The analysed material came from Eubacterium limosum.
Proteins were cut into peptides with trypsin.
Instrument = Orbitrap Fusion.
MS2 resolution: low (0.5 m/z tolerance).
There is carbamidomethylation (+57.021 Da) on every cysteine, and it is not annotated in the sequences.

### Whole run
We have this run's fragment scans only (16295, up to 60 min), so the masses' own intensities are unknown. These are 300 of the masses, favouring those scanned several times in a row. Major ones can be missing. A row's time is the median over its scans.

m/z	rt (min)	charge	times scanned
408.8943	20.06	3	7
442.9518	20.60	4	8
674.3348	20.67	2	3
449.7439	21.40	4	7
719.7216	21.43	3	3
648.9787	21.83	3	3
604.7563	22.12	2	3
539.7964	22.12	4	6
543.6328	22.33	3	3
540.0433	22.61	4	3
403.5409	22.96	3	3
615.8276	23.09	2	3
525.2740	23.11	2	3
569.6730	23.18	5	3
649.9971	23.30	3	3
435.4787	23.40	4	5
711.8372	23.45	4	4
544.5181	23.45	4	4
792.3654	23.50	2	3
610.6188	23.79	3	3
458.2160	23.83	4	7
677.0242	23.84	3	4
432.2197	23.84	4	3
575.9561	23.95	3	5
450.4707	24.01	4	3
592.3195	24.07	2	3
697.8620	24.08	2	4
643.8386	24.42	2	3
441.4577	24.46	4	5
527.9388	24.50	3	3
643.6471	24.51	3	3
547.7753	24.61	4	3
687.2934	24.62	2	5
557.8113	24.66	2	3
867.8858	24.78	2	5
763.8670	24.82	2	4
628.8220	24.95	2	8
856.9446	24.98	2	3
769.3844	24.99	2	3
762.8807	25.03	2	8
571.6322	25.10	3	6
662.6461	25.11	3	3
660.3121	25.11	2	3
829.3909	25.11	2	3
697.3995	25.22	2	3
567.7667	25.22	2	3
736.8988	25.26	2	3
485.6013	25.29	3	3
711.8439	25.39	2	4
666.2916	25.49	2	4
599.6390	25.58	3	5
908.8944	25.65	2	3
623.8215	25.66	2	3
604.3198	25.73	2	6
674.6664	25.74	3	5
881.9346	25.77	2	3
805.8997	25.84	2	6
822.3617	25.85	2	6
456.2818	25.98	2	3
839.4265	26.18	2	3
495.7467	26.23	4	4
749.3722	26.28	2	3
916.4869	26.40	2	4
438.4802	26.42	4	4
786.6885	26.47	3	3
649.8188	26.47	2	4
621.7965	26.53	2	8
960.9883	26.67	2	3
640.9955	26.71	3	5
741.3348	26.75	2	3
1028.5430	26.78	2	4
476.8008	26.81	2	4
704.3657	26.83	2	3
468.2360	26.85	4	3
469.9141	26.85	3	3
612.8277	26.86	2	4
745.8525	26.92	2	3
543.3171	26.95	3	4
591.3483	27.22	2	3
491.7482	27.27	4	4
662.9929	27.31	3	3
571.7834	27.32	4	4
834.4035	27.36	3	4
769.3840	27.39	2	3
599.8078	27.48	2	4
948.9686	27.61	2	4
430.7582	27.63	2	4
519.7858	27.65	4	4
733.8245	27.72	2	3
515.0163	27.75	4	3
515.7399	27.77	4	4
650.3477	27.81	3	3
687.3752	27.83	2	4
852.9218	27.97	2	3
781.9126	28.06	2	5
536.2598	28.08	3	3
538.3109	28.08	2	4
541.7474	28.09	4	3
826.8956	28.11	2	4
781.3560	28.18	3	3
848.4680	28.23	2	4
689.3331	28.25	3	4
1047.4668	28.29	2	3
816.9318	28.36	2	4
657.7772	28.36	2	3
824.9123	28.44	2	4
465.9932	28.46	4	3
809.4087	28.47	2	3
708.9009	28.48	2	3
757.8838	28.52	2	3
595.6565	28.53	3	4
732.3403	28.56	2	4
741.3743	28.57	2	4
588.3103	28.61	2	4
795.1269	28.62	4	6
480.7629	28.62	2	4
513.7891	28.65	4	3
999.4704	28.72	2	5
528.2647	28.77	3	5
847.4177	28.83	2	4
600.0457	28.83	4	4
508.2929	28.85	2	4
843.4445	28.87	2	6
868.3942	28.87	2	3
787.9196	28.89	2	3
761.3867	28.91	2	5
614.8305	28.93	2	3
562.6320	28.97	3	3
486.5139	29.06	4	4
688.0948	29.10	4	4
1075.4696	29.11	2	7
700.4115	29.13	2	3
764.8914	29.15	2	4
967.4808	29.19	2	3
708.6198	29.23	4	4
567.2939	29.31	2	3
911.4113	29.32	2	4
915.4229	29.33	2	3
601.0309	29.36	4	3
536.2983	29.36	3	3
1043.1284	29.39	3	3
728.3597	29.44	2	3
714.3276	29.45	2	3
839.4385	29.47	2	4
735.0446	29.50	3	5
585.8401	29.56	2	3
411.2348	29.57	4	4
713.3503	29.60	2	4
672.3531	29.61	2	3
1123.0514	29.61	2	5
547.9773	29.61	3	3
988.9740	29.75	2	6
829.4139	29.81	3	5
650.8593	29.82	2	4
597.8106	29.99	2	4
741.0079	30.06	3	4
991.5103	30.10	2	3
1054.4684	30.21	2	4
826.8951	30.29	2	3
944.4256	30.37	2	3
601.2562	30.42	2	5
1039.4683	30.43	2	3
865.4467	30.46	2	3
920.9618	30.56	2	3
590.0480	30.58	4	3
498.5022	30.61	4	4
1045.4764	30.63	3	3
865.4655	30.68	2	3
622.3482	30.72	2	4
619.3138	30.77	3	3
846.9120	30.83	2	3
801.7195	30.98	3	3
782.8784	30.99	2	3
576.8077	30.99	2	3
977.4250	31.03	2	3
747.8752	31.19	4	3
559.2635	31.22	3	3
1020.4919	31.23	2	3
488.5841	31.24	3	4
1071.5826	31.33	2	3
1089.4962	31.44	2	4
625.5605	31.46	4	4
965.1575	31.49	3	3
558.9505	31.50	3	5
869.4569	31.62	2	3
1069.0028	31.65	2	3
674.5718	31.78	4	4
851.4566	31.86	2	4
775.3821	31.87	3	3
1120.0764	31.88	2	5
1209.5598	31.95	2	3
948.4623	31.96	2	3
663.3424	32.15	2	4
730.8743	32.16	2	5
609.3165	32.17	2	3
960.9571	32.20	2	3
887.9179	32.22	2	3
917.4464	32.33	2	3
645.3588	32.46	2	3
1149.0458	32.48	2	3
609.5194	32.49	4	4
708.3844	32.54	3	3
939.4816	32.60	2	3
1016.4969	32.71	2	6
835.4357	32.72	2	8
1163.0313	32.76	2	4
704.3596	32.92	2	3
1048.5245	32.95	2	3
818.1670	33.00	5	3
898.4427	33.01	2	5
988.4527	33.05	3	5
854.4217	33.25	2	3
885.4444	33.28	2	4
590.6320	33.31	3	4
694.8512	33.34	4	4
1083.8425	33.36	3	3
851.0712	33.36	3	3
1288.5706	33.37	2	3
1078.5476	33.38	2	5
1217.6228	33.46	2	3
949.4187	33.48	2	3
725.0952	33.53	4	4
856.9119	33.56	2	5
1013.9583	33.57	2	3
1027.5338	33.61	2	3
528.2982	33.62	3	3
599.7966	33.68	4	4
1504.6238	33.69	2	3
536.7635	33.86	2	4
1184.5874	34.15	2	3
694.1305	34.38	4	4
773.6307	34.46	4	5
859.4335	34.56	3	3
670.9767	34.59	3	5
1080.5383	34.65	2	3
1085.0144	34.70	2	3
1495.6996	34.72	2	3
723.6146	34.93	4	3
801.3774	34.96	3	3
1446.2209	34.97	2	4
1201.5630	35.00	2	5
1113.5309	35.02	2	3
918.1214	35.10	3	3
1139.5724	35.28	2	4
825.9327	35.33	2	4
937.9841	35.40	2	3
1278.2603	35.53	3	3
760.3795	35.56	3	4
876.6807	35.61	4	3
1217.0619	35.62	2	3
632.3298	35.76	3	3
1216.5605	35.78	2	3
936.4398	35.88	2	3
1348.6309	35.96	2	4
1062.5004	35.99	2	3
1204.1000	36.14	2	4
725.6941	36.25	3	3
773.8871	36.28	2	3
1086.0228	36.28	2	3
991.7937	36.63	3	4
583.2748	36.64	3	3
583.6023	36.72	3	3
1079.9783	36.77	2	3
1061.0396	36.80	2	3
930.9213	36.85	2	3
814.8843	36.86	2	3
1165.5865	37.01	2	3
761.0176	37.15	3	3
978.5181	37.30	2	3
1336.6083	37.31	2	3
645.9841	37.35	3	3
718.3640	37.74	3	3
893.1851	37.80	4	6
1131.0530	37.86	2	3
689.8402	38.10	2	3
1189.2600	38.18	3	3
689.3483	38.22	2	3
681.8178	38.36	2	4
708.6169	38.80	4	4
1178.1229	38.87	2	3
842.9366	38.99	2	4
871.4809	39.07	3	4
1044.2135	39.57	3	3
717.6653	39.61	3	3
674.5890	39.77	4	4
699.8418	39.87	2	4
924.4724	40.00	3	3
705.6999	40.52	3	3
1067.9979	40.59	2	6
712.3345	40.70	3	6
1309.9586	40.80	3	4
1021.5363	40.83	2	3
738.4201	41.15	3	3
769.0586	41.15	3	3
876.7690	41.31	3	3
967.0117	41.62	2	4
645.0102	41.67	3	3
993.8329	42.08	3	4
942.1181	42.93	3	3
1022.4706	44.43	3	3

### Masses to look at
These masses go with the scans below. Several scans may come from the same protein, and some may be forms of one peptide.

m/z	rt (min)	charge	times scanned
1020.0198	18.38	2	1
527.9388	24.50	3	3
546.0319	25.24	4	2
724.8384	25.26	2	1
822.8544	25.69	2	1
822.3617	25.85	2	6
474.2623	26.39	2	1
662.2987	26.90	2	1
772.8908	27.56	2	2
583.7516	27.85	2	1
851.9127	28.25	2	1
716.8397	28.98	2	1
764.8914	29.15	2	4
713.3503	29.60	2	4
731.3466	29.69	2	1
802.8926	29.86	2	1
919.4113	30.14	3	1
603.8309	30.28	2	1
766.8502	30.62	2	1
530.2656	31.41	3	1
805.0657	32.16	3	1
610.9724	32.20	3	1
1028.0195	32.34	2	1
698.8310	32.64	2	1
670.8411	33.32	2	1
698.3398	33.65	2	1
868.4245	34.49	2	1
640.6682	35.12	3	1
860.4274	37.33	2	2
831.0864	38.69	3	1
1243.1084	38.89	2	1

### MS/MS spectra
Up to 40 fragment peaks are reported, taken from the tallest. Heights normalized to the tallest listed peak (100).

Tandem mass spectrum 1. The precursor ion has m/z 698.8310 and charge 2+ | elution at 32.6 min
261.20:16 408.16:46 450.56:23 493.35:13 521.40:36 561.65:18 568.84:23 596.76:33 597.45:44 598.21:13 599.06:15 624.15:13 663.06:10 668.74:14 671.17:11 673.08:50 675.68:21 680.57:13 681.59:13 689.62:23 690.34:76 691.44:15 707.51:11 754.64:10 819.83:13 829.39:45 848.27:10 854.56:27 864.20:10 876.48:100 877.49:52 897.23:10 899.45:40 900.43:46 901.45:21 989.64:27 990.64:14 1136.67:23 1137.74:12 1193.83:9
Labelled peaks: y7 = 876.48, y8 = 989.64, y9 = 1136.67, y9^2 = 568.84, b2 = 261.20, b3 = 408.16, b4 = 521.40, b5 = 707.51, a4 = 493.35, y7+i = 877.49, y8+i = 990.64, y9+i = 1137.74
Peptide: MEFIWN[Deamidated]TVAER
Match probability: 50%
Alternative assignments: -
Protein: Pyridine nucleotide-disulfide oxidoreductase (B2M23_03330, A0AAC9W216), if the peptide is right

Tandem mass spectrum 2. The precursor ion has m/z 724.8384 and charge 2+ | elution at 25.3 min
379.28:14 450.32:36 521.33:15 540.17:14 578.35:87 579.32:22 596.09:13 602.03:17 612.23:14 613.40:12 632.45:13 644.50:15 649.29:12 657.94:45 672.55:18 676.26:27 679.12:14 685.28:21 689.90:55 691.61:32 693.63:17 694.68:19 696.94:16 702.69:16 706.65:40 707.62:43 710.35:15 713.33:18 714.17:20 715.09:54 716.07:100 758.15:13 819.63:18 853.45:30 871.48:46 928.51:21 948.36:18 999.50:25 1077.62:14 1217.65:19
Labelled peaks: y3 = 379.28, y4 = 450.32, y5 = 521.33, y6 = 578.35, y7 = 691.61, y8 = 819.63, y10 = 1077.62, y11^2 = 596.09, b7 = 871.48, b8 = 928.51, b9 = 999.50, b11 = 1217.65, b5-H2O = 612.23, b7-H2O = 853.45, prec-H2O^2 = 716.07, y6+i = 579.32
Peptide: EEIEEQLGAAM[Oxidation]GR
Match probability: 99%
Alternative assignments: -
Protein: V-type ATP synthase subunit D (atpD, A0AAC9QX93)

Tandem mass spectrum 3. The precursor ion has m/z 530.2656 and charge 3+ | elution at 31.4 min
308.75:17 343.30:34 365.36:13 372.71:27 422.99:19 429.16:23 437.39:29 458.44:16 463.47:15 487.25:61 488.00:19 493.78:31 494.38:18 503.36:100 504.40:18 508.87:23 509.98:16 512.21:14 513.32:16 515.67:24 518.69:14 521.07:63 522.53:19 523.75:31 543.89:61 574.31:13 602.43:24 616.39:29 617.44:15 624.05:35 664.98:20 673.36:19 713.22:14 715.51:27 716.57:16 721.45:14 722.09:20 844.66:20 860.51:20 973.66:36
Labelled peaks: y3 = 343.30, y4 = 503.36, y5 = 616.39, y5^2 = 308.75, y6^2 = 365.36, b9 = 860.51, b10 = 973.66, b10^2 = 487.25, b11^2 = 543.89, b12^2 = 624.05, y4+i = 504.40, y5+i = 617.44
Peptide: MGEAAVTEALLCPAR
Match probability: 90%
Alternative assignments: -
Protein: V-type ATP synthase subunit D (atpD, A0AAC9QX93)

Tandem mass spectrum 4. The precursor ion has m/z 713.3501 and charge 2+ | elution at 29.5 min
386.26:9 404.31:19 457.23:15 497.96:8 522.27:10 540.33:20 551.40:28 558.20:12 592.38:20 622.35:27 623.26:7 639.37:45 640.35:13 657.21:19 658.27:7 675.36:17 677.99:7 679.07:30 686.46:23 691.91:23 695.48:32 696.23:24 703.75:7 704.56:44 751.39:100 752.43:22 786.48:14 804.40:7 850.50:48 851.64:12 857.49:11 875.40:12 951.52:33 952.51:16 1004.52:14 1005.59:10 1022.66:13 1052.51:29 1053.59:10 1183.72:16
Labelled peaks: y3 = 404.31, y4 = 551.40, y5 = 622.35, y6 = 751.39, y7 = 850.50, y8 = 951.52, y9 = 1052.51, y10 = 1183.72, y10^2 = 592.38, b6 = 675.36, b7 = 804.40, b8 = 875.40, b9 = 1022.66, y3-H2O = 386.26, b4-H2O = 457.23, b5-H2O = 558.20, b7-H2O = 786.48, b8-H2O = 857.49, b9-H2O = 1004.52, prec-H2O^2 = 704.56, y5+i = 623.26, y6+i = 752.43, y7+i = 851.64, y8+i = 952.51, b9-H2O+i = 1005.59, y9+i = 1053.59
Peptide: ELMTTVEAFQEK
Match probability: 99%
Alternative assignments: -
Protein: Pyridine nucleotide-disulfide oxidoreductase (B2M23_03330, A0AAC9W216)

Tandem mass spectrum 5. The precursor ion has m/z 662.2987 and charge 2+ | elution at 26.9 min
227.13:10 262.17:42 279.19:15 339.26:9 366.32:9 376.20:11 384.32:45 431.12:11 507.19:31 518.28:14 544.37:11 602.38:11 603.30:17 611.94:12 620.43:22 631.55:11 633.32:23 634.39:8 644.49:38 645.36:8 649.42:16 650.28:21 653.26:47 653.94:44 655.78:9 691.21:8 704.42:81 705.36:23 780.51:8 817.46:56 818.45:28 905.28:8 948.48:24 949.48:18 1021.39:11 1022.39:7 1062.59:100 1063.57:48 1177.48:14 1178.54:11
Labelled peaks: y4 = 518.28, y5 = 633.32, y6 = 704.42, y7 = 817.46, y8 = 948.48, y9 = 1062.59, y10^2 = 611.94, b2 = 262.17, b3 = 376.20, b4 = 507.19, b6 = 691.21, b10 = 1177.48, prec-H2O^2 = 653.26, y5+i = 634.39, y6+i = 705.36, y7+i = 818.45, y8+i = 949.48, y9+i = 1063.57, b10+i = 1178.54
Peptide: TCNMLADEIEK
Match probability: 99%
Alternative assignments: -
Protein: V-type ATP synthase subunit D (atpD, A0AAC9QX93)

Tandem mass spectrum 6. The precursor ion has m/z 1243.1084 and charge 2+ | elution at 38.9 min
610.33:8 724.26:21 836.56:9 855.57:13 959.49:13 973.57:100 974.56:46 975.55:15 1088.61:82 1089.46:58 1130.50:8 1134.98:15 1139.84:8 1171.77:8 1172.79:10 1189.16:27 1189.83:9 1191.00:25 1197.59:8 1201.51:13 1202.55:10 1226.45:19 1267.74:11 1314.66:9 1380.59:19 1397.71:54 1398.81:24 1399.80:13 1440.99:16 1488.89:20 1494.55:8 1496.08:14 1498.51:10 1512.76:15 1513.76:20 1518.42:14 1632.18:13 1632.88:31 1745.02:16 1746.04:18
Labelled peaks: y8 = 973.57, y9 = 1088.61, y10 = 1201.51, y11 = 1314.66, y15 = 1745.02, b11 = 1171.77, b13 = 1397.71, b14 = 1512.76, b7-NH3 = 724.26, b8-H2O = 836.56, b12-NH3 = 1267.74, b13-NH3 = 1380.59, y8+i = 974.56, y9+i = 1089.46, y10+i = 1202.55, b13+i = 1398.81, y15+i = 1746.04
Peptide: QVDADIVLSDDLIDPEDWGTIR
Match probability: 90%
Alternative assignments: -
Protein: SbsA Ig-like domain-containing protein (B2M23_09870, A0AAC9QUJ0)

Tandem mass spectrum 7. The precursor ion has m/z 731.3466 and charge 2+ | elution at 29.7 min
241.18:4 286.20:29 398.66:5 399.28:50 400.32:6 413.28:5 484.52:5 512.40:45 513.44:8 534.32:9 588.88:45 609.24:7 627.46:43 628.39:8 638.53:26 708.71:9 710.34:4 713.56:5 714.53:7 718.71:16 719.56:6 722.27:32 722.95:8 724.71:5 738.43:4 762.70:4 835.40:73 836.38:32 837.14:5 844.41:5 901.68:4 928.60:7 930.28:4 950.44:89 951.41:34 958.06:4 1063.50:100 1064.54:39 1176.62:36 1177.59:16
Labelled peaks: y4 = 534.32, y6 = 738.43, y7 = 835.40, y8 = 950.44, y9 = 1063.50, y10 = 1176.62, y10^2 = 588.88, y11^2 = 638.53, b3 = 286.20, b4 = 399.28, b5 = 512.40, b6 = 627.46, b9 = 928.60, b6-H2O = 609.24, a5 = 484.52, prec-H2O^2 = 722.27, b4+i = 400.32, b5+i = 513.44, b6+i = 628.39, y7+i = 836.38, y8+i = 951.41, y9+i = 1064.54, y10+i = 1177.59
Peptide: DAVIIDPGFEDDR
Match probability: 99%
Alternative assignments: -
Protein: MBL fold metallo-hydrolase (B2M23_08830, A0AAC9QXJ6)

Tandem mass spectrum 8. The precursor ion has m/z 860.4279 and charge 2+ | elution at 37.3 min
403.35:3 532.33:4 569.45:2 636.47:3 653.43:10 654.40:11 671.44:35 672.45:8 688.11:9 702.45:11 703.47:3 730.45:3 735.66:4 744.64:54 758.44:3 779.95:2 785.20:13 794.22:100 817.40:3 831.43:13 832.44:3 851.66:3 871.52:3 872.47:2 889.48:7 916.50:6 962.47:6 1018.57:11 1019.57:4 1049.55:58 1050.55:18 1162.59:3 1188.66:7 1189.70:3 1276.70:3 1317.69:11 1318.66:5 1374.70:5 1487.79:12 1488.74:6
Labelled peaks: y4 = 403.35, y5 = 532.33, y7 = 702.45, y8 = 831.43, y9 = 962.47, y10 = 1049.55, y11 = 1162.59, y12 = 1276.70, b6 = 671.44, b7 = 758.44, b8 = 889.48, b9 = 1018.57, b11 = 1188.66, b12 = 1317.69, b13 = 1374.70, b14 = 1487.79, b6-H2O = 653.43, b6-NH3 = 654.40, b8-H2O = 871.52, a7 = 730.45, prec-H2O^2 = 851.66, b6+i = 672.45, y7+i = 703.47, y8+i = 832.44, b9+i = 1019.57, y10+i = 1050.55, b11+i = 1189.70, b12+i = 1318.66
Peptide: TLTQNISMEGLEGLVD
Match probability: 99%
Alternative assignments: -
Protein: Pyridine nucleotide-disulfide oxidoreductase (B2M23_03330, A0AAC9W216)

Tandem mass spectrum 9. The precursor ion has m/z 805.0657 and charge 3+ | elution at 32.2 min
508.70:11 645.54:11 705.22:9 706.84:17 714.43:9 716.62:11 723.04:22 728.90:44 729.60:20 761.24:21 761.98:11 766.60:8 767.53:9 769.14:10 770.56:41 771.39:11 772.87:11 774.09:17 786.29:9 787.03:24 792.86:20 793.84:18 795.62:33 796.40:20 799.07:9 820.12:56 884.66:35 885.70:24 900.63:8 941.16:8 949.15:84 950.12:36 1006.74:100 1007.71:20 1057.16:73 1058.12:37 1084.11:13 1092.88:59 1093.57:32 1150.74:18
Labelled peaks: -
Peptide: unidentified

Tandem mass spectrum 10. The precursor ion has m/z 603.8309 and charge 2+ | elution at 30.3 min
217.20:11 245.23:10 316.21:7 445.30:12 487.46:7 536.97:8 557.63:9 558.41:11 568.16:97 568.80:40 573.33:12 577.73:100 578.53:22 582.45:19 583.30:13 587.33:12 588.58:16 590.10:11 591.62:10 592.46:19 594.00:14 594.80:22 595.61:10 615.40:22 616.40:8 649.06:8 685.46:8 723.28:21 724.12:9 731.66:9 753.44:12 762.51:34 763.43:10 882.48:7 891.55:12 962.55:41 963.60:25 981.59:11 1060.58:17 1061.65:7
Labelled peaks: y4 = 487.46, y5 = 558.41, y6 = 615.40, y7 = 762.51, y8 = 891.55, y9 = 962.55, b2 = 245.23, b3 = 316.21, b4 = 445.30, b5 = 592.46, b10 = 1060.58, a2 = 217.20, prec-H2O^2 = 594.80, y6+i = 616.40, y7+i = 763.43, y9+i = 963.60, b10+i = 1061.65
Peptide: MLAEFGAQIVK
Match probability: 99%
Alternative assignments: -
Protein: Autoinducer 2 aldolase (B2M23_12995, A0AAC9QUV0)

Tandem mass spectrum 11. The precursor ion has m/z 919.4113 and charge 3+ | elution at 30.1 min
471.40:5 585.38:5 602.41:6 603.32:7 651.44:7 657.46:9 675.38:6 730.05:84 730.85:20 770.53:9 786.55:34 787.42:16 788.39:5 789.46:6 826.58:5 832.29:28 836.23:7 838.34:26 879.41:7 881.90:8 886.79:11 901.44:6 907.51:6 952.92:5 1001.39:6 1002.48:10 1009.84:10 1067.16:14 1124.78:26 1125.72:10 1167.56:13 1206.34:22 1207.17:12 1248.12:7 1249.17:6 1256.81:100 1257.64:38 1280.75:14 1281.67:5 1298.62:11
Labelled peaks: y5 = 651.44, y10 = 1167.56, y13^2 = 730.05, y14^2 = 786.55, y16^2 = 886.79, y18^2 = 1009.84, y19^2 = 1067.16, y20^2 = 1124.78, y21^2 = 1206.34, y22^2 = 1256.81, y22^3 = 838.34, y23^3 = 881.90, b11 = 1298.62, b16-H2O^2 = 879.41
Peptide: LMTYDDDMTVLPGHGENTDIAYER
Match probability: 90%
Alternative assignments: -
Protein: MBL fold metallo-hydrolase (B2M23_08830, A0AAC9QXJ6)

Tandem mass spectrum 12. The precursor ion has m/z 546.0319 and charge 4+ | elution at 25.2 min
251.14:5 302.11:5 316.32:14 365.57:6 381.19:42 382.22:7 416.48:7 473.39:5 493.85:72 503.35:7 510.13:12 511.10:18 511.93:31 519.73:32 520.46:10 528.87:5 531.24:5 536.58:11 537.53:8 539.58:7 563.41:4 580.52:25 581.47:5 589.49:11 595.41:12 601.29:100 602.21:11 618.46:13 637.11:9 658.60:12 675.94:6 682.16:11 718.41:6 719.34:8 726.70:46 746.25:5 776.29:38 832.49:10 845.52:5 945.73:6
Labelled peaks: y5 = 531.24, y6 = 618.46, y12^2 = 675.94, y13^2 = 726.70, y14^2 = 776.29, y16^3 = 601.29, y18^3 = 658.60, y19^3 = 682.16, b4 = 381.19, b6^2 = 316.32, b11^2 = 580.52, b12^2 = 637.11, b13^2 = 718.41, b16^3 = 589.49, y9^2 or y14-H2O^3 = 511.93, y16-H2O^3 or y16-NH3^3 = 595.41, b4+i = 382.22
Peptide: HAGDLHVTNVDIYKSDGIAR
Match probability: 99%
Alternative assignments: -
Protein: Pyridine nucleotide-disulfide oxidoreductase (B2M23_03330, A0AAC9W216)

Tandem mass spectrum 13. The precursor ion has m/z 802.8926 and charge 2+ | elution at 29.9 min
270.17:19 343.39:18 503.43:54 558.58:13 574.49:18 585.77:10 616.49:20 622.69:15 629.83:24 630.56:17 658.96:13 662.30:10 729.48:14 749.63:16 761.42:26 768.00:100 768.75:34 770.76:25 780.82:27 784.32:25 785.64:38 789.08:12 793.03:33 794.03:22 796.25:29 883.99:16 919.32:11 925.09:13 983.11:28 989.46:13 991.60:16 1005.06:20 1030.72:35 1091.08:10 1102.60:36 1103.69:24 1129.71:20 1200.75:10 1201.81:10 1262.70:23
Against scan 3, this peptide measures about 16.00 Da heavier. Recurring here: that scan's y3, y4 and y5. Moved by the same mass: that scan's b10 to 989.46.
Labelled peaks: y3 = 343.39, y4 = 503.43, y5 = 616.49, y9 = 1030.72, y10 = 1129.71, y11 = 1200.75, b10 = 989.46, b11 = 1102.60, b12 = 1262.70, y6 or y14^2 = 729.48, b11+i = 1103.69, y11+i = 1201.81
Peptide: M[Oxidation]GEAAVTEALLCPAR
Match probability: 99%
Alternative assignments: -
Protein: V-type ATP synthase subunit D (atpD, A0AAC9QX93)

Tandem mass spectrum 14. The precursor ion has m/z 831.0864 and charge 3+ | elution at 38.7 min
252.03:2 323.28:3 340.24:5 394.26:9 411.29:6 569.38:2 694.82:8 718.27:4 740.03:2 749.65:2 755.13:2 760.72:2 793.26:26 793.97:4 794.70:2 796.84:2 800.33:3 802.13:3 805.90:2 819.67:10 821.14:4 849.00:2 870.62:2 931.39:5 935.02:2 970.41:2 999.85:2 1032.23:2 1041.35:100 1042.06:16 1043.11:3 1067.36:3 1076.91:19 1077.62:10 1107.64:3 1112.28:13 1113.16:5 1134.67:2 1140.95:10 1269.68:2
Labelled peaks: y11 = 1269.68, y16^2 = 935.02, y18^2 = 1041.35, y18^3 = 694.82, y19^2 = 1076.91, y20^2 = 1112.28, y21^2 = 1140.95, y22^3 = 793.26, b4 = 340.24, b5 = 411.29, y18-H2O^2 = 1032.23, b4-NH3 = 323.28, b5-NH3 = 394.26, b21-H2O^2 = 1107.64
Peptide: NPGAAPDLQNLMSDLHETVEVLK
Match probability: 90%
Alternative assignments: -
Protein: Alpha/beta hydrolase (PTZ04_09800, A0ABT5UNM9)

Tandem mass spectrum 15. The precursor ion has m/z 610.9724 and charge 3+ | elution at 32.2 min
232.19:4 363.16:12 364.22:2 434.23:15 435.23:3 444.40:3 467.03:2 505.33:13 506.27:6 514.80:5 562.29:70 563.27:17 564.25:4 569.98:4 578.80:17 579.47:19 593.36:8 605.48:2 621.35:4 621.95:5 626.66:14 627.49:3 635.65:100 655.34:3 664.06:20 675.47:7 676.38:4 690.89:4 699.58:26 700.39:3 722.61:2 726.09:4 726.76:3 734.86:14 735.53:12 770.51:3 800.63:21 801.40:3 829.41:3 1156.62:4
Labelled peaks: y2 = 232.19, y3 = 363.16, y4 = 434.23, y5 = 505.33, y6 = 562.29, y7 = 675.47, y9^2 = 467.03, b6 = 770.51, b8^2 = 514.80, b9 = 1156.62, b10^2 = 635.65, b11^2 = 664.06, b12^2 = 699.58, b13^2 = 734.86, b14^2 = 800.63, b9-H2O^2 = 569.98, b10-H2O^2 = 626.66, b13-H2O^2 = 726.09, b9^2 or y11-H2O^2 = 578.80, y3+i = 364.22, y4+i = 435.23, y5+i = 506.27, y6+i = 563.27, y7+i = 676.38
Peptide: ELREEIEEQLGAAMGR
Match probability: 99%
Alternative assignments: -
Protein: V-type ATP synthase subunit D (atpD, A0AAC9QX93)

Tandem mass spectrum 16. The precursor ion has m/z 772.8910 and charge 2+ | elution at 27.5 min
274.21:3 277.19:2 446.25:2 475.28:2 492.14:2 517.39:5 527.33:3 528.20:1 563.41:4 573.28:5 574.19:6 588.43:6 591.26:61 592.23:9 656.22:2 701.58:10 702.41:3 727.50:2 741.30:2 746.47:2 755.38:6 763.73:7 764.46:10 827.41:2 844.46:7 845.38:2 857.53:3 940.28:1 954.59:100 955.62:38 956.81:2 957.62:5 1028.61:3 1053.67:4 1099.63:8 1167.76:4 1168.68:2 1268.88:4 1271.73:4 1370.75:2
Labelled peaks: y2 = 274.21, y4 = 446.25, y5 = 517.39, y6 = 588.43, y7 = 701.58, y9 = 857.53, y10 = 954.59, y11 = 1053.67, y11^2 = 527.33, y12 = 1167.76, y13 = 1268.88, b2 = 277.19, b4 = 492.14, b5 = 591.26, b8 = 844.46, b9 = 957.62, b10 = 1028.61, b11 = 1099.63, b13 = 1271.73, b14 = 1370.75, b4-NH3 = 475.28, b5-H2O = 573.28, b5-NH3 = 574.19, b7-H2O = 727.50, b8-NH3 = 827.41, a5 = 563.41, b5+i = 592.23, y7+i = 702.41, b8+i = 845.38, y10+i = 955.62, y12+i = 1168.68
Peptide: M[Oxidation]ETNVPGVLAAGDVR
Match probability: 99%
Alternative assignments: -
Protein: Pyridine nucleotide-disulfide oxidoreductase (B2M23_03330, A0AAC9W216)

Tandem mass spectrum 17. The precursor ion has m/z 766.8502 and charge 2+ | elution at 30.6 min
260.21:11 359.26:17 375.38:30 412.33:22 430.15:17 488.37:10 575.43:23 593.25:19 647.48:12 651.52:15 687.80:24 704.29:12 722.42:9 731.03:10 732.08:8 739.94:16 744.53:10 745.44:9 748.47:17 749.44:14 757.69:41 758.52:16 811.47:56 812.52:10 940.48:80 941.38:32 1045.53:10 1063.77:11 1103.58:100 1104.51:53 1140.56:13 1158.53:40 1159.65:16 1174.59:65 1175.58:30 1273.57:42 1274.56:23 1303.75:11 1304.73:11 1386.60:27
Labelled peaks: y2 = 260.21, y3 = 375.38, y4 = 488.37, y5 = 651.52, y6 = 811.47, y7 = 940.48, y8 = 1103.58, y9 = 1174.59, y10 = 1303.75, y11^2 = 687.80, b4 = 359.26, b5 = 430.15, b6 = 593.25, b7 = 722.42, b9 = 1045.53, b10 = 1158.53, b11 = 1273.57, b12 = 1386.60, b5-H2O = 412.33, b7-H2O = 704.29, b10-H2O = 1140.56, prec-H2O^2 = 757.69, y6+i = 812.52, y7+i = 941.38, y8+i = 1104.51, b10+i = 1159.65, y9+i = 1175.58, b11+i = 1274.56, y10+i = 1304.73
Peptide: TGAEAYECYLDIK
Match probability: 99%
Alternative assignments: -
Protein: Autoinducer 2 aldolase (B2M23_12995, A0AAC9QUV0)

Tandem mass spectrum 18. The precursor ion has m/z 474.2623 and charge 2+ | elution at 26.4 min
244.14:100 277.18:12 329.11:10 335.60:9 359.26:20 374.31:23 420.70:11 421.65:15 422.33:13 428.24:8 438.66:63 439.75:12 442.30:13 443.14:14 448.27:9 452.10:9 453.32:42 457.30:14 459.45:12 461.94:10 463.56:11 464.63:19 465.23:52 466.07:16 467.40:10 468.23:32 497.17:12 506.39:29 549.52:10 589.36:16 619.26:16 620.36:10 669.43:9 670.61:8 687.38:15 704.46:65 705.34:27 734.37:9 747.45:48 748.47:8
Labelled peaks: y2 = 244.14, y3 = 359.26, y4 = 506.39, y5 = 619.26, y6 = 747.45, y6^2 = 374.31, b3 = 329.11, b4 = 442.30, b5 = 589.36, b6 = 704.46, b6-NH3 = 687.38, prec-H2O^2 = 465.23, b6+i = 705.34, y6+i = 748.47
Peptide: LSQIFDPK
Match probability: 99%
Alternative assignments: -
Protein: Autoinducer 2 aldolase (B2M23_12995, A0AAC9QUV0)

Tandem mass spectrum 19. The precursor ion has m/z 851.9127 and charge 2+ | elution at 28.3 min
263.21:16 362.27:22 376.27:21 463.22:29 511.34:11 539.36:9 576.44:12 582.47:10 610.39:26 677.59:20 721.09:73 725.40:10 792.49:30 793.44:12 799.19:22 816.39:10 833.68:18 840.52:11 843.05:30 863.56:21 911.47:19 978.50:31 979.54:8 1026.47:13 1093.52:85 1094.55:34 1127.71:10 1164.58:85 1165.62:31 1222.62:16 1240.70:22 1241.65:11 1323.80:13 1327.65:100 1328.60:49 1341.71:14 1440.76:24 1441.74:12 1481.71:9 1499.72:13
Labelled peaks: y4 = 362.27, y5 = 463.22, y6 = 576.44, y7 = 677.59, y8 = 792.49, y9 = 863.56, y10 = 978.50, y11 = 1093.52, y12 = 1164.58, y13 = 1327.65, y14 = 1440.76, y14^2 = 721.09, b2 = 263.21, b3 = 376.27, b4 = 539.36, b5 = 610.39, b6 = 725.40, b7 = 840.52, b8 = 911.47, b9 = 1026.47, b11 = 1240.70, b12 = 1341.71, b14 = 1499.72, b11-H2O = 1222.62, b14-H2O = 1481.71, a4 = 511.34, a5 = 582.47, prec-H2O^2 = 843.05, y8+i = 793.44, y10+i = 979.54, y11+i = 1094.55, y12+i = 1165.62, b11+i = 1241.65, y13+i = 1328.60, y14+i = 1441.74
Peptide: VYIYADDADTLTSAGK
Match probability: 99%
Alternative assignments: -
Protein: MBL fold metallo-hydrolase (B2M23_08830, A0AAC9QXJ6)

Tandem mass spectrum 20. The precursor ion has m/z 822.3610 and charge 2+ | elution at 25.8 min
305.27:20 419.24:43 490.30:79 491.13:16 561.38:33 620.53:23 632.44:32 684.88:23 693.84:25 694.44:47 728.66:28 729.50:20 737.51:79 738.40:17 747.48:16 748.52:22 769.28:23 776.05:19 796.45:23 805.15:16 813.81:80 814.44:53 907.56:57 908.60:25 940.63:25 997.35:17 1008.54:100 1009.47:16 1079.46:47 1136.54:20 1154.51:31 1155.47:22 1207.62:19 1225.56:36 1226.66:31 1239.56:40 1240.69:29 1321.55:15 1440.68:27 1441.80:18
Labelled peaks: y3 = 305.27, y4 = 419.24, y5 = 490.30, y6 = 561.38, y7 = 632.44, y8 = 747.48, y9 = 907.56, y10 = 1008.54, y11 = 1079.46, y12 = 1239.56, y12^2 = 620.53, y13^2 = 693.84, b11 = 1154.51, b12 = 1225.56, b14 = 1440.68, y13-H2O^2 = 684.88, b11-H2O = 1136.54, b12-H2O = 1207.62, b13-H2O = 1321.55, y14^2 or b7 = 737.51, prec-H2O^2 = 813.81, y5+i = 491.13, y9+i = 908.60, y10+i = 1009.47, b11+i = 1155.47, b12+i = 1226.66, y12+i = 1240.69, b14+i = 1441.80
Peptide: GISFCATCDAAANTGK
Match probability: 99%
Alternative assignments: -
Protein: Pyridine nucleotide-disulfide oxidoreductase (B2M23_03330, A0AAC9W216)

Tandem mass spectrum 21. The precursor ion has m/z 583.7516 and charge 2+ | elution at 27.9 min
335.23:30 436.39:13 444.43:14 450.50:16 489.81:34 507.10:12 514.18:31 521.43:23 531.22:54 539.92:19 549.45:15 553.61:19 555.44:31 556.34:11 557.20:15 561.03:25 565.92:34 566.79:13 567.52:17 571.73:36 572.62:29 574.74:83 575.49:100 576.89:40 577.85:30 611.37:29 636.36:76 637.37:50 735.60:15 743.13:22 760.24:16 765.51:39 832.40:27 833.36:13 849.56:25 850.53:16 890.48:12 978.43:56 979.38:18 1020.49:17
Labelled peaks: y3 = 335.23, y4 = 521.43, y5 = 636.36, y6 = 735.60, y7 = 849.56, y8 = 978.43, y8^2 = 489.81, y9^2 = 555.44, b5 = 531.22, b7 = 832.40, b9 = 1020.49, prec-H2O^2 = 574.74, b7+i = 833.36, y7+i = 850.53, y8+i = 979.38
Peptide: GMENVDWGMK
Match probability: 99%
Alternative assignments: -
Protein: Autoinducer 2 aldolase (B2M23_12995, A0AAC9QUV0)

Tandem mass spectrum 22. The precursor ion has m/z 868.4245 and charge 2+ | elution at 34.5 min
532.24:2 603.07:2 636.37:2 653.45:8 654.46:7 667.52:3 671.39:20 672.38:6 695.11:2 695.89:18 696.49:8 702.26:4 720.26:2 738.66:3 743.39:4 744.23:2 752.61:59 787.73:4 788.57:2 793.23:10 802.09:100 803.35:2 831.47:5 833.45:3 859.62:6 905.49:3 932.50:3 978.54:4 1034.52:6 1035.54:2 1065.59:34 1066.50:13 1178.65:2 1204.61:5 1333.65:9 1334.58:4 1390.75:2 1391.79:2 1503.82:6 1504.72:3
Compared with scan 8, this peptide measures about 15.99 Da heavier. Recurring here: scan 8's b6, y5, y7 and y8. Moved by the same mass: that scan's b8 to 905.49, b9 to 1034.52, b11 to 1204.61, b12 to 1333.65, b13 to 1390.75.
Labelled peaks: y5 = 532.24, y7 = 702.26, y8 = 831.47, y9 = 978.54, y10 = 1065.59, y11 = 1178.65, b6 = 671.39, b8 = 905.49, b9 = 1034.52, b11 = 1204.61, b12 = 1333.65, b13 = 1390.75, b6-H2O = 653.45, prec-H2O^2 = 859.62, b6+i = 672.38, b9+i = 1035.54, y10+i = 1066.50, b12+i = 1334.58, b13+i = 1391.79
Peptide: TLTQNISM[Oxidation]EGLEGLVD
Match probability: 99%
Alternative assignments: -
Protein: Pyridine nucleotide-disulfide oxidoreductase (B2M23_03330, A0AAC9W216)

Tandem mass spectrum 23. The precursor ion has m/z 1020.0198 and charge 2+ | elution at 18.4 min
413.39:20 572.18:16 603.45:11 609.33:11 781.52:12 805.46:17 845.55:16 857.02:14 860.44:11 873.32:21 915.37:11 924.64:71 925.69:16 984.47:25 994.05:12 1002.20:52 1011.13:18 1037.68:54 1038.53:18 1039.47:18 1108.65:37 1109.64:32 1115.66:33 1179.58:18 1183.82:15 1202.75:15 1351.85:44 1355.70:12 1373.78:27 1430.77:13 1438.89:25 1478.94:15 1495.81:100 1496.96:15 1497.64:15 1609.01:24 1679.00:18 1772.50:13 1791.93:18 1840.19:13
Labelled peaks: y5 = 609.33, y8 = 924.64, y9 = 1037.68, y10 = 1108.65, y11 = 1179.58, y13 = 1351.85, y14 = 1438.89, y15 = 1495.81, y16 = 1609.01, b9 = 860.44, b12 = 1115.66, b14 = 1373.78, b15 = 1430.77, b17 = 1679.00, b18 = 1791.93, y15-NH3 = 1478.94, y17-H2O^2 = 845.55, b4-H2O = 413.39, b11-H2O = 984.47, b14-H2O = 1355.70, prec-H2O^2 = 1011.13, y8+i = 925.69, y9+i = 1038.53, y10+i = 1109.64, y15+i = 1496.96
Peptide: TVMVIGSGDAAIEEGTFLTK
Match probability: 99%
Alternative assignments: -
Protein: Pyridine nucleotide-disulfide oxidoreductase (B2M23_03330, A0AAC9W216)

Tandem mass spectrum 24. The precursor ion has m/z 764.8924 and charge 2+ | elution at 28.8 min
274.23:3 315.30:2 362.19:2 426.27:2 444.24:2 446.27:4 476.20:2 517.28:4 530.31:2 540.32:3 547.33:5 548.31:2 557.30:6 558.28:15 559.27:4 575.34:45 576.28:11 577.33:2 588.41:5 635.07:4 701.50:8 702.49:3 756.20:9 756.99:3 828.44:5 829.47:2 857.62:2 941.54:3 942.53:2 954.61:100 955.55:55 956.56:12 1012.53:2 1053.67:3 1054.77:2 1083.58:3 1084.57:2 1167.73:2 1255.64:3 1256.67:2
Relative to scan 16, the neutral mass is about 16.00 Da lighter. Recurring here: scan 16's y2, y4, y5, y6, y7, y10 and y11. Moved by the same mass: that scan's b4 to 476.20, b5 to 575.34, b8 to 828.44, b9 to 941.54, b10 to 1012.53.
Labelled peaks: y2 = 274.23, y4 = 446.27, y5 = 517.28, y6 = 588.41, y7 = 701.50, y10 = 954.61, y11 = 1053.67, y13^2 = 635.07, b3 = 362.19, b4 = 476.20, b5 = 575.34, b8 = 828.44, b9 = 941.54, b10 = 1012.53, b11 = 1083.58, b13 = 1255.64, b5-H2O = 557.30, b5-NH3 = 558.28, a5 = 547.33, prec-H2O^2 = 756.20, b5-NH3+i = 559.27, b5+i = 576.28, y7+i = 702.49, b8+i = 829.47, b9+i = 942.53, y10+i = 955.55, y11+i = 1054.77, b11+i = 1084.57, b13+i = 1256.67
Peptide: METNVPGVLAAGDVR
Match probability: 99%
Alternative assignments: -
Protein: Pyridine nucleotide-disulfide oxidoreductase (B2M23_03330, A0AAC9W216)

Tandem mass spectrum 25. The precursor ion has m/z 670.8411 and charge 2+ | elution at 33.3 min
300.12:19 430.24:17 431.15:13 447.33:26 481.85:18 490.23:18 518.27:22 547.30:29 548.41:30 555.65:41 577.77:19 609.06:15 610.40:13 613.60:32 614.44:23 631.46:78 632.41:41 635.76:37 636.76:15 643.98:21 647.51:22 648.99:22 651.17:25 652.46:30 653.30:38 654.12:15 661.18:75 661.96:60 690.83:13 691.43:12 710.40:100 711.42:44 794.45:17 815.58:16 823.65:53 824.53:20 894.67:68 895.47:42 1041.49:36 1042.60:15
Labelled peaks: y5 = 547.30, y6 = 710.40, y7 = 823.65, y8 = 894.67, y9 = 1041.49, b3 = 300.12, b4 = 447.33, b5 = 518.27, b6 = 631.46, b7 = 794.45, a5 = 490.23, b6+i = 632.41, y6+i = 711.42, y7+i = 824.53, y9+i = 1042.60
Peptide: GELFALYDDGLK
Match probability: 99%
Alternative assignments: -
Protein: GNAT family N-acetyltransferase (PTZ04_10395, A0ABT5UP71)

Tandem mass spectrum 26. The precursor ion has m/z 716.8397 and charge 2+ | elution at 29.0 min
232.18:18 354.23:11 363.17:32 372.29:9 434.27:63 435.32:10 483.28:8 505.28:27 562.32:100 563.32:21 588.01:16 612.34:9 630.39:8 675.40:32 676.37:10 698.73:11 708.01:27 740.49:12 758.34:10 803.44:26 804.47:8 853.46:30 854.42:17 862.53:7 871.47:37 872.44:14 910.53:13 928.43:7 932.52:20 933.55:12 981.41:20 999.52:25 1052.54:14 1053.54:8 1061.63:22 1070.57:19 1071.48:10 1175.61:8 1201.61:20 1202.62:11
Against scan 2, the neutral mass is about 16.00 Da lighter. Recurring here: that scan's b7, b8 and b9. Moved by the same mass: scan 2's b11 to 1201.61, y3 to 363.17, y4 to 434.27, y5 to 505.28, y6 to 562.32.
Labelled peaks: y2 = 232.18, y3 = 363.17, y4 = 434.27, y5 = 505.28, y6 = 562.32, y7 = 675.40, y8 = 803.44, y9 = 932.52, y10 = 1061.63, y11^2 = 588.01, b3 = 372.29, b5 = 630.39, b6 = 758.34, b7 = 871.47, b8 = 928.43, b9 = 999.52, b10 = 1070.57, b11 = 1201.61, b3-H2O = 354.23, b4-H2O = 483.28, b5-H2O = 612.34, b7-H2O = 853.46, b8-H2O = 910.53, b9-H2O = 981.41, b10-H2O = 1052.54, prec-H2O^2 = 708.01, y4+i = 435.32, y6+i = 563.32, y7+i = 676.37, y8+i = 804.47, b7+i = 872.44, y9+i = 933.55, b10+i = 1071.48, b11+i = 1202.62
Peptide: EEIEEQLGAAMGR
Match probability: 99%
Alternative assignments: -
Protein: V-type ATP synthase subunit D (atpD, A0AAC9QX93)

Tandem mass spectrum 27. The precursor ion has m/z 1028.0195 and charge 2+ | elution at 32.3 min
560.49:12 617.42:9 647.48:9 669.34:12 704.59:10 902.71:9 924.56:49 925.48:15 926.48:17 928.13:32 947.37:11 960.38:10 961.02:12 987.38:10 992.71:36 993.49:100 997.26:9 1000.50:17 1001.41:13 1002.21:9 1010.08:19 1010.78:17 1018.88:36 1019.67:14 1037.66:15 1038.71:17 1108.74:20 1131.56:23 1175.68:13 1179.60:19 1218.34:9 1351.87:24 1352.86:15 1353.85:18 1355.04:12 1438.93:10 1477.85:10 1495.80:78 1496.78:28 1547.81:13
Relative to scan 23, this peptide measures about 16.00 Da heavier. Recurring here: scan 23's y8, y9, y10, y11, y13, y14 and y15. Shifted by that mass: that scan's b12 to 1131.56.
Labelled peaks: y8 = 924.56, y9 = 1037.66, y10 = 1108.74, y11 = 1179.60, y13 = 1351.87, y14 = 1438.93, y15 = 1495.80, y18^2 = 928.13, b5 = 560.49, b6 = 617.42, b7 = 704.59, b10 = 947.37, b12 = 1131.56, b16 = 1547.81, y15-H2O = 1477.85, b11-H2O = 1000.50, prec-H2O^2 = 1018.88, y8+i = 925.48, b11-H2O+i = 1001.41, y13+i = 1352.86, y15+i = 1496.78
Peptide: TVM[Oxidation]VIGSGDAAIEEGTFLTK
Match probability: 99%
Alternative assignments: -
Protein: Pyridine nucleotide-disulfide oxidoreductase (B2M23_03330, A0AAC9W216)

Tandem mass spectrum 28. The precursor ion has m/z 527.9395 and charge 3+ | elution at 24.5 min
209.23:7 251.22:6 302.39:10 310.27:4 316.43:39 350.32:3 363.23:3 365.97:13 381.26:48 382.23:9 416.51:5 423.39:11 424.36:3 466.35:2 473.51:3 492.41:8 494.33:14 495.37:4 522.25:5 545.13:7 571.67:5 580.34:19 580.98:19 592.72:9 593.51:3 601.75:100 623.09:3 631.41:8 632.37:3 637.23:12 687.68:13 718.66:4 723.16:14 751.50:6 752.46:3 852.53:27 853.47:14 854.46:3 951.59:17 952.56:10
Relative to scan 12, the neutral mass is about 599.30 Da lighter. Recurring here: scan 12's b4, b6^2, b11^2, b12^2 and b13^2.
Labelled peaks: y2 = 310.27, y3 = 423.39, y6 = 751.50, y7 = 852.53, y8 = 951.59, y9^2 = 545.13, y10^2 = 601.75, y12^2 = 687.68, y13^2 = 723.16, b2 = 209.23, b4 = 381.26, b5 = 494.33, b6 = 631.41, b6^2 = 316.43, b7^2 = 365.97, b8^2 = 416.51, b9^2 = 473.51, b11^2 = 580.34, b12^2 = 637.23, b13^2 = 718.66, b4-H2O = 363.23, a5 = 466.35, b4+i = 382.23, y3+i = 424.36, b5+i = 495.37, b6+i = 632.37, y6+i = 752.46, y7+i = 853.47, y8+i = 952.56
Peptide: HAGDLHVTNVDIYK
Match probability: 99%
Alternative assignments: -
Protein: Pyridine nucleotide-disulfide oxidoreductase (B2M23_03330, A0AAC9W216)

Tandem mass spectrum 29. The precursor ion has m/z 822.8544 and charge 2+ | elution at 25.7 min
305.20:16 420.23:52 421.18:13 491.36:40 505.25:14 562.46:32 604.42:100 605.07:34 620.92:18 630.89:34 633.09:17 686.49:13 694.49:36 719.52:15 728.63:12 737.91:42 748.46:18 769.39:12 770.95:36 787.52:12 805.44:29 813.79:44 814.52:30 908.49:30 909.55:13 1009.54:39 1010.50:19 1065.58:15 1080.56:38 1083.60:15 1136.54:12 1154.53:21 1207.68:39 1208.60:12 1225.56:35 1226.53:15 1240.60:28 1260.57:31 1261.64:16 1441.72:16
Compared with scan 20, this peptide measures about 0.99 Da heavier. The peaks in common include scan 20's b11, b12, y3 and y12^2.
Labelled peaks: y3 = 305.20, y4 = 420.23, y5 = 491.36, y6 = 562.46, y8 = 748.46, y9 = 908.49, y10 = 1009.54, y10^2 = 505.25, y11 = 1080.56, y12 = 1240.60, y12^2 = 620.92, y13^2 = 694.49, y14^2 = 737.91, b10 = 1083.60, b11 = 1154.53, b12 = 1225.56, b14 = 1441.72, b7-H2O = 719.52, b10-H2O = 1065.58, b11-H2O = 1136.54, b12-H2O = 1207.68, prec-H2O^2 = 813.79, y4+i = 421.18, y9+i = 909.55, y10+i = 1010.50, b12-H2O+i = 1208.60, b12+i = 1226.53
Peptide: GISFCATCDAAAN[Deamidated]TGK
Match probability: 95%
Alternative assignments: -
Protein: Pyridine nucleotide-disulfide oxidoreductase (B2M23_03330, A0AAC9W216)

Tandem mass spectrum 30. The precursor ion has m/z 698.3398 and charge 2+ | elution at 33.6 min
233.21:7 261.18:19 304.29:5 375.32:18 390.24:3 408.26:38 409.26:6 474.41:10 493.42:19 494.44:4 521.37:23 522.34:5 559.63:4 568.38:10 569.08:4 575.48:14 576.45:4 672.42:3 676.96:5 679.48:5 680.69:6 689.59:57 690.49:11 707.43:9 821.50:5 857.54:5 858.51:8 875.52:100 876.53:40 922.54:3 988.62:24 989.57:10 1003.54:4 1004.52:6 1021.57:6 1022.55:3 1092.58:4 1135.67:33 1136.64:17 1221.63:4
Labelled peaks: y2 = 304.29, y3 = 375.32, y4 = 474.41, y5 = 575.48, y7 = 875.52, y8 = 988.62, y9 = 1135.67, y9^2 = 568.38, b2 = 261.18, b3 = 408.26, b4 = 521.37, b5 = 707.43, b6 = 821.50, b7 = 922.54, b8 = 1021.57, b9 = 1092.58, b10 = 1221.63, y6-NH3 = 672.42, y7-H2O = 857.54, y7-NH3 = 858.51, b3-H2O = 390.24, b8-H2O = 1003.54, b8-NH3 = 1004.52, a2 = 233.21, a4 = 493.42, a5 = 679.48, b3+i = 409.26, b4+i = 522.34, y5+i = 576.45, y7+i = 876.53, y8+i = 989.57, b8+i = 1022.55, y9+i = 1136.64
Peptide: MEFIWNTVAER
Match probability: 99%
Alternative assignments: -
Protein: Pyridine nucleotide-disulfide oxidoreductase (B2M23_03330, A0AAC9W216)

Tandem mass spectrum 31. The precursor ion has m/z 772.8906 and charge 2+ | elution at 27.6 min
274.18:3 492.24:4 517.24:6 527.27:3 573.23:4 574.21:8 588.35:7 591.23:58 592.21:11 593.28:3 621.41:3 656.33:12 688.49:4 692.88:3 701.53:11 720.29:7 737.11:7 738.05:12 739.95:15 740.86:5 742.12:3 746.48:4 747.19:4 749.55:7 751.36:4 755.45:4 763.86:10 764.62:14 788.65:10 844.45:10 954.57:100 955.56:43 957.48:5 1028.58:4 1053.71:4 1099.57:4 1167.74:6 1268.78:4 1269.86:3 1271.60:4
The same precursor as scan 16 and at about the same time. Shared peaks include scan 16's y5, y6, y7, y10, y11, y11^2, y12 and y13.
Labelled peaks: y2 = 274.18, y5 = 517.24, y6 = 588.35, y7 = 701.53, y10 = 954.57, y11 = 1053.71, y11^2 = 527.27, y12 = 1167.74, y13 = 1268.78, b4 = 492.24, b5 = 591.23, b6 = 688.49, b8 = 844.45, b9 = 957.48, b10 = 1028.58, b11 = 1099.57, b13 = 1271.60, b5-H2O = 573.23, b5-NH3 = 574.21, prec-H2O^2 = 763.86, b5+i = 592.21, y10+i = 955.56, y13+i = 1269.86
Peptide: M[Oxidation]ETNVPGVLAAGDVR
Match probability: 99%
Alternative assignments: -
Protein: Pyridine nucleotide-disulfide oxidoreductase (B2M23_03330, A0AAC9W216)

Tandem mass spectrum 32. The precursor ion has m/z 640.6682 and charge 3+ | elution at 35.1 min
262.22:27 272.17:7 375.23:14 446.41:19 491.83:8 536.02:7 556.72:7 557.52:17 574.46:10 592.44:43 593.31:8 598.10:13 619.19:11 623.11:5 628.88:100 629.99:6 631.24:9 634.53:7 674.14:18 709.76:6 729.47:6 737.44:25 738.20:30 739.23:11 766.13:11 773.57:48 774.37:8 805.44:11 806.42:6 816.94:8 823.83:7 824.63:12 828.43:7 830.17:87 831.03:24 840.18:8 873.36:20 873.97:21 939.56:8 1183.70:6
Labelled peaks: y2 = 262.22, y3 = 375.23, y4 = 446.41, y5 = 574.46, y6 = 737.44, y8 = 939.56, y15^2 = 840.18, b10^2 = 556.72, b11 = 1183.70, b11^2 = 592.44, b12^2 = 674.14, b13^2 = 738.20, b14^2 = 773.57, b15^2 = 830.17, b16^2 = 873.36
Peptide: KIPEAEALEMAYQAISR
Match probability: 99%
Alternative assignments: -
Protein: Autoinducer 2 aldolase (B2M23_12995, A0AAC9QUV0)

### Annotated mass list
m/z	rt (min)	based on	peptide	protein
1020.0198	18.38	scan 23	TVMVIGSGDAAIEEGTFLTK	Pyridine nucleotide-disulfide oxidoreductase (A0AAC9W216)
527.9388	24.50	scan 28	HAGDLHVTNVDIYK	Pyridine nucleotide-disulfide oxidoreductase (A0AAC9W216)
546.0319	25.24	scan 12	HAGDLHVTNVDIYKSDGIAR	Pyridine nucleotide-disulfide oxidoreductase (A0AAC9W216)
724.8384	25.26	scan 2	EEIEEQLGAAM[Oxidation]GR	atpD
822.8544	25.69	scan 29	GISFCATCDAAAN[Deamidated]TGK	Pyridine nucleotide-disulfide oxidoreductase (A0AAC9W216)
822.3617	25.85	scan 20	GISFCATCDAAANTGK	Pyridine nucleotide-disulfide oxidoreductase (A0AAC9W216)
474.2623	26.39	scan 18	LSQIFDPK	Autoinducer 2 aldolase (A0AAC9QUV0)
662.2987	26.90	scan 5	TCNMLADEIEK	atpD
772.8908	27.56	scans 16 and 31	M[Oxidation]ETNVPGVLAAGDVR	Pyridine nucleotide-disulfide oxidoreductase (A0AAC9W216)
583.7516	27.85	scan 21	GMENVDWGMK	Autoinducer 2 aldolase (A0AAC9QUV0)
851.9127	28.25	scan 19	VYIYADDADTLTSAGK	MBL fold metallo-hydrolase (A0AAC9QXJ6)
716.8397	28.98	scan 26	EEIEEQLGAAMGR	atpD
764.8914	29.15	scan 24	METNVPGVLAAGDVR	Pyridine nucleotide-disulfide oxidoreductase (A0AAC9W216)
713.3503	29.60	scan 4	ELMTTVEAFQEK	Pyridine nucleotide-disulfide oxidoreductase (A0AAC9W216)
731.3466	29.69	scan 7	DAVIIDPGFEDDR	MBL fold metallo-hydrolase (A0AAC9QXJ6)
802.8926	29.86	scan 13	M[Oxidation]GEAAVTEALLCPAR	atpD
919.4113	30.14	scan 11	LMTYDDDMTVLPGHGENTDIAYER	MBL fold metallo-hydrolase (A0AAC9QXJ6)
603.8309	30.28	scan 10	MLAEFGAQIVK	Autoinducer 2 aldolase (A0AAC9QUV0)
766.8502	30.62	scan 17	TGAEAYECYLDIK	Autoinducer 2 aldolase (A0AAC9QUV0)
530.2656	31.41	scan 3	MGEAAVTEALLCPAR	atpD
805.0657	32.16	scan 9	unlabelled	-
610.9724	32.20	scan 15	ELREEIEEQLGAAMGR	atpD
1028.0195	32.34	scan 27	TVM[Oxidation]VIGSGDAAIEEGTFLTK	Pyridine nucleotide-disulfide oxidoreductase (A0AAC9W216)
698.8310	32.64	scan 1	MEFIWN[Deamidated]TVAER (uncertain)	Pyridine nucleotide-disulfide oxidoreductase (A0AAC9W216), if the peptide is right
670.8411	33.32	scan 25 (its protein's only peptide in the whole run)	GELFALYDDGLK	GNAT family N-acetyltransferase (A0ABT5UP71) (rests on one peptide)
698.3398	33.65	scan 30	MEFIWNTVAER	Pyridine nucleotide-disulfide oxidoreductase (A0AAC9W216)
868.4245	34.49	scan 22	TLTQNISM[Oxidation]EGLEGLVD	Pyridine nucleotide-disulfide oxidoreductase (A0AAC9W216)
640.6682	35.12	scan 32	KIPEAEALEMAYQAISR	Autoinducer 2 aldolase (A0AAC9QUV0)
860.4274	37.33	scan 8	TLTQNISMEGLEGLVD	Pyridine nucleotide-disulfide oxidoreductase (A0AAC9W216)
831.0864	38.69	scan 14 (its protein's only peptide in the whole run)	NPGAAPDLQNLMSDLHETVEVLK	Alpha/beta hydrolase (A0ABT5UNM9) (rests on one peptide)
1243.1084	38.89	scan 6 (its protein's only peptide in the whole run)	QVDADIVLSDDLIDPEDWGTIR	SbsA Ig-like domain-containing protein (A0AAC9QUJ0) (rests on one peptide)

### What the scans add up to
- Scans 2, 3, 5, 13, 15 and 26: 4 peptides of V-type ATP synthase subunit D (atpD, A0AAC9QX93). These scans cover residues 49-64, 72-86 and 150-160 of its 211 residues.
- Scans 4, 8, 12, 16, 20, 22, 23, 24, 27, 28, 29, 30 and 31: 8 peptides of Pyridine nucleotide-disulfide oxidoreductase (B2M23_03330, A0AAC9W216). These scans cover residues 134-169, 201-211, 270-284, 340-371 and 392-407 of its 407 residues. Scan 1 may belong here too.
- Scans 7, 11 and 19: 3 peptides of MBL fold metallo-hydrolase (B2M23_08830, A0AAC9QXJ6). These scans cover residues 25-37, 76-91 and 176-199 of its 208 residues.
- Scans 10, 17, 18, 21 and 32: 5 peptides of Autoinducer 2 aldolase (B2M23_12995, A0AAC9QUV0). These scans cover residues 28-37, 40-47, 194-204, 229-245 and 278-290 of its 292 residues.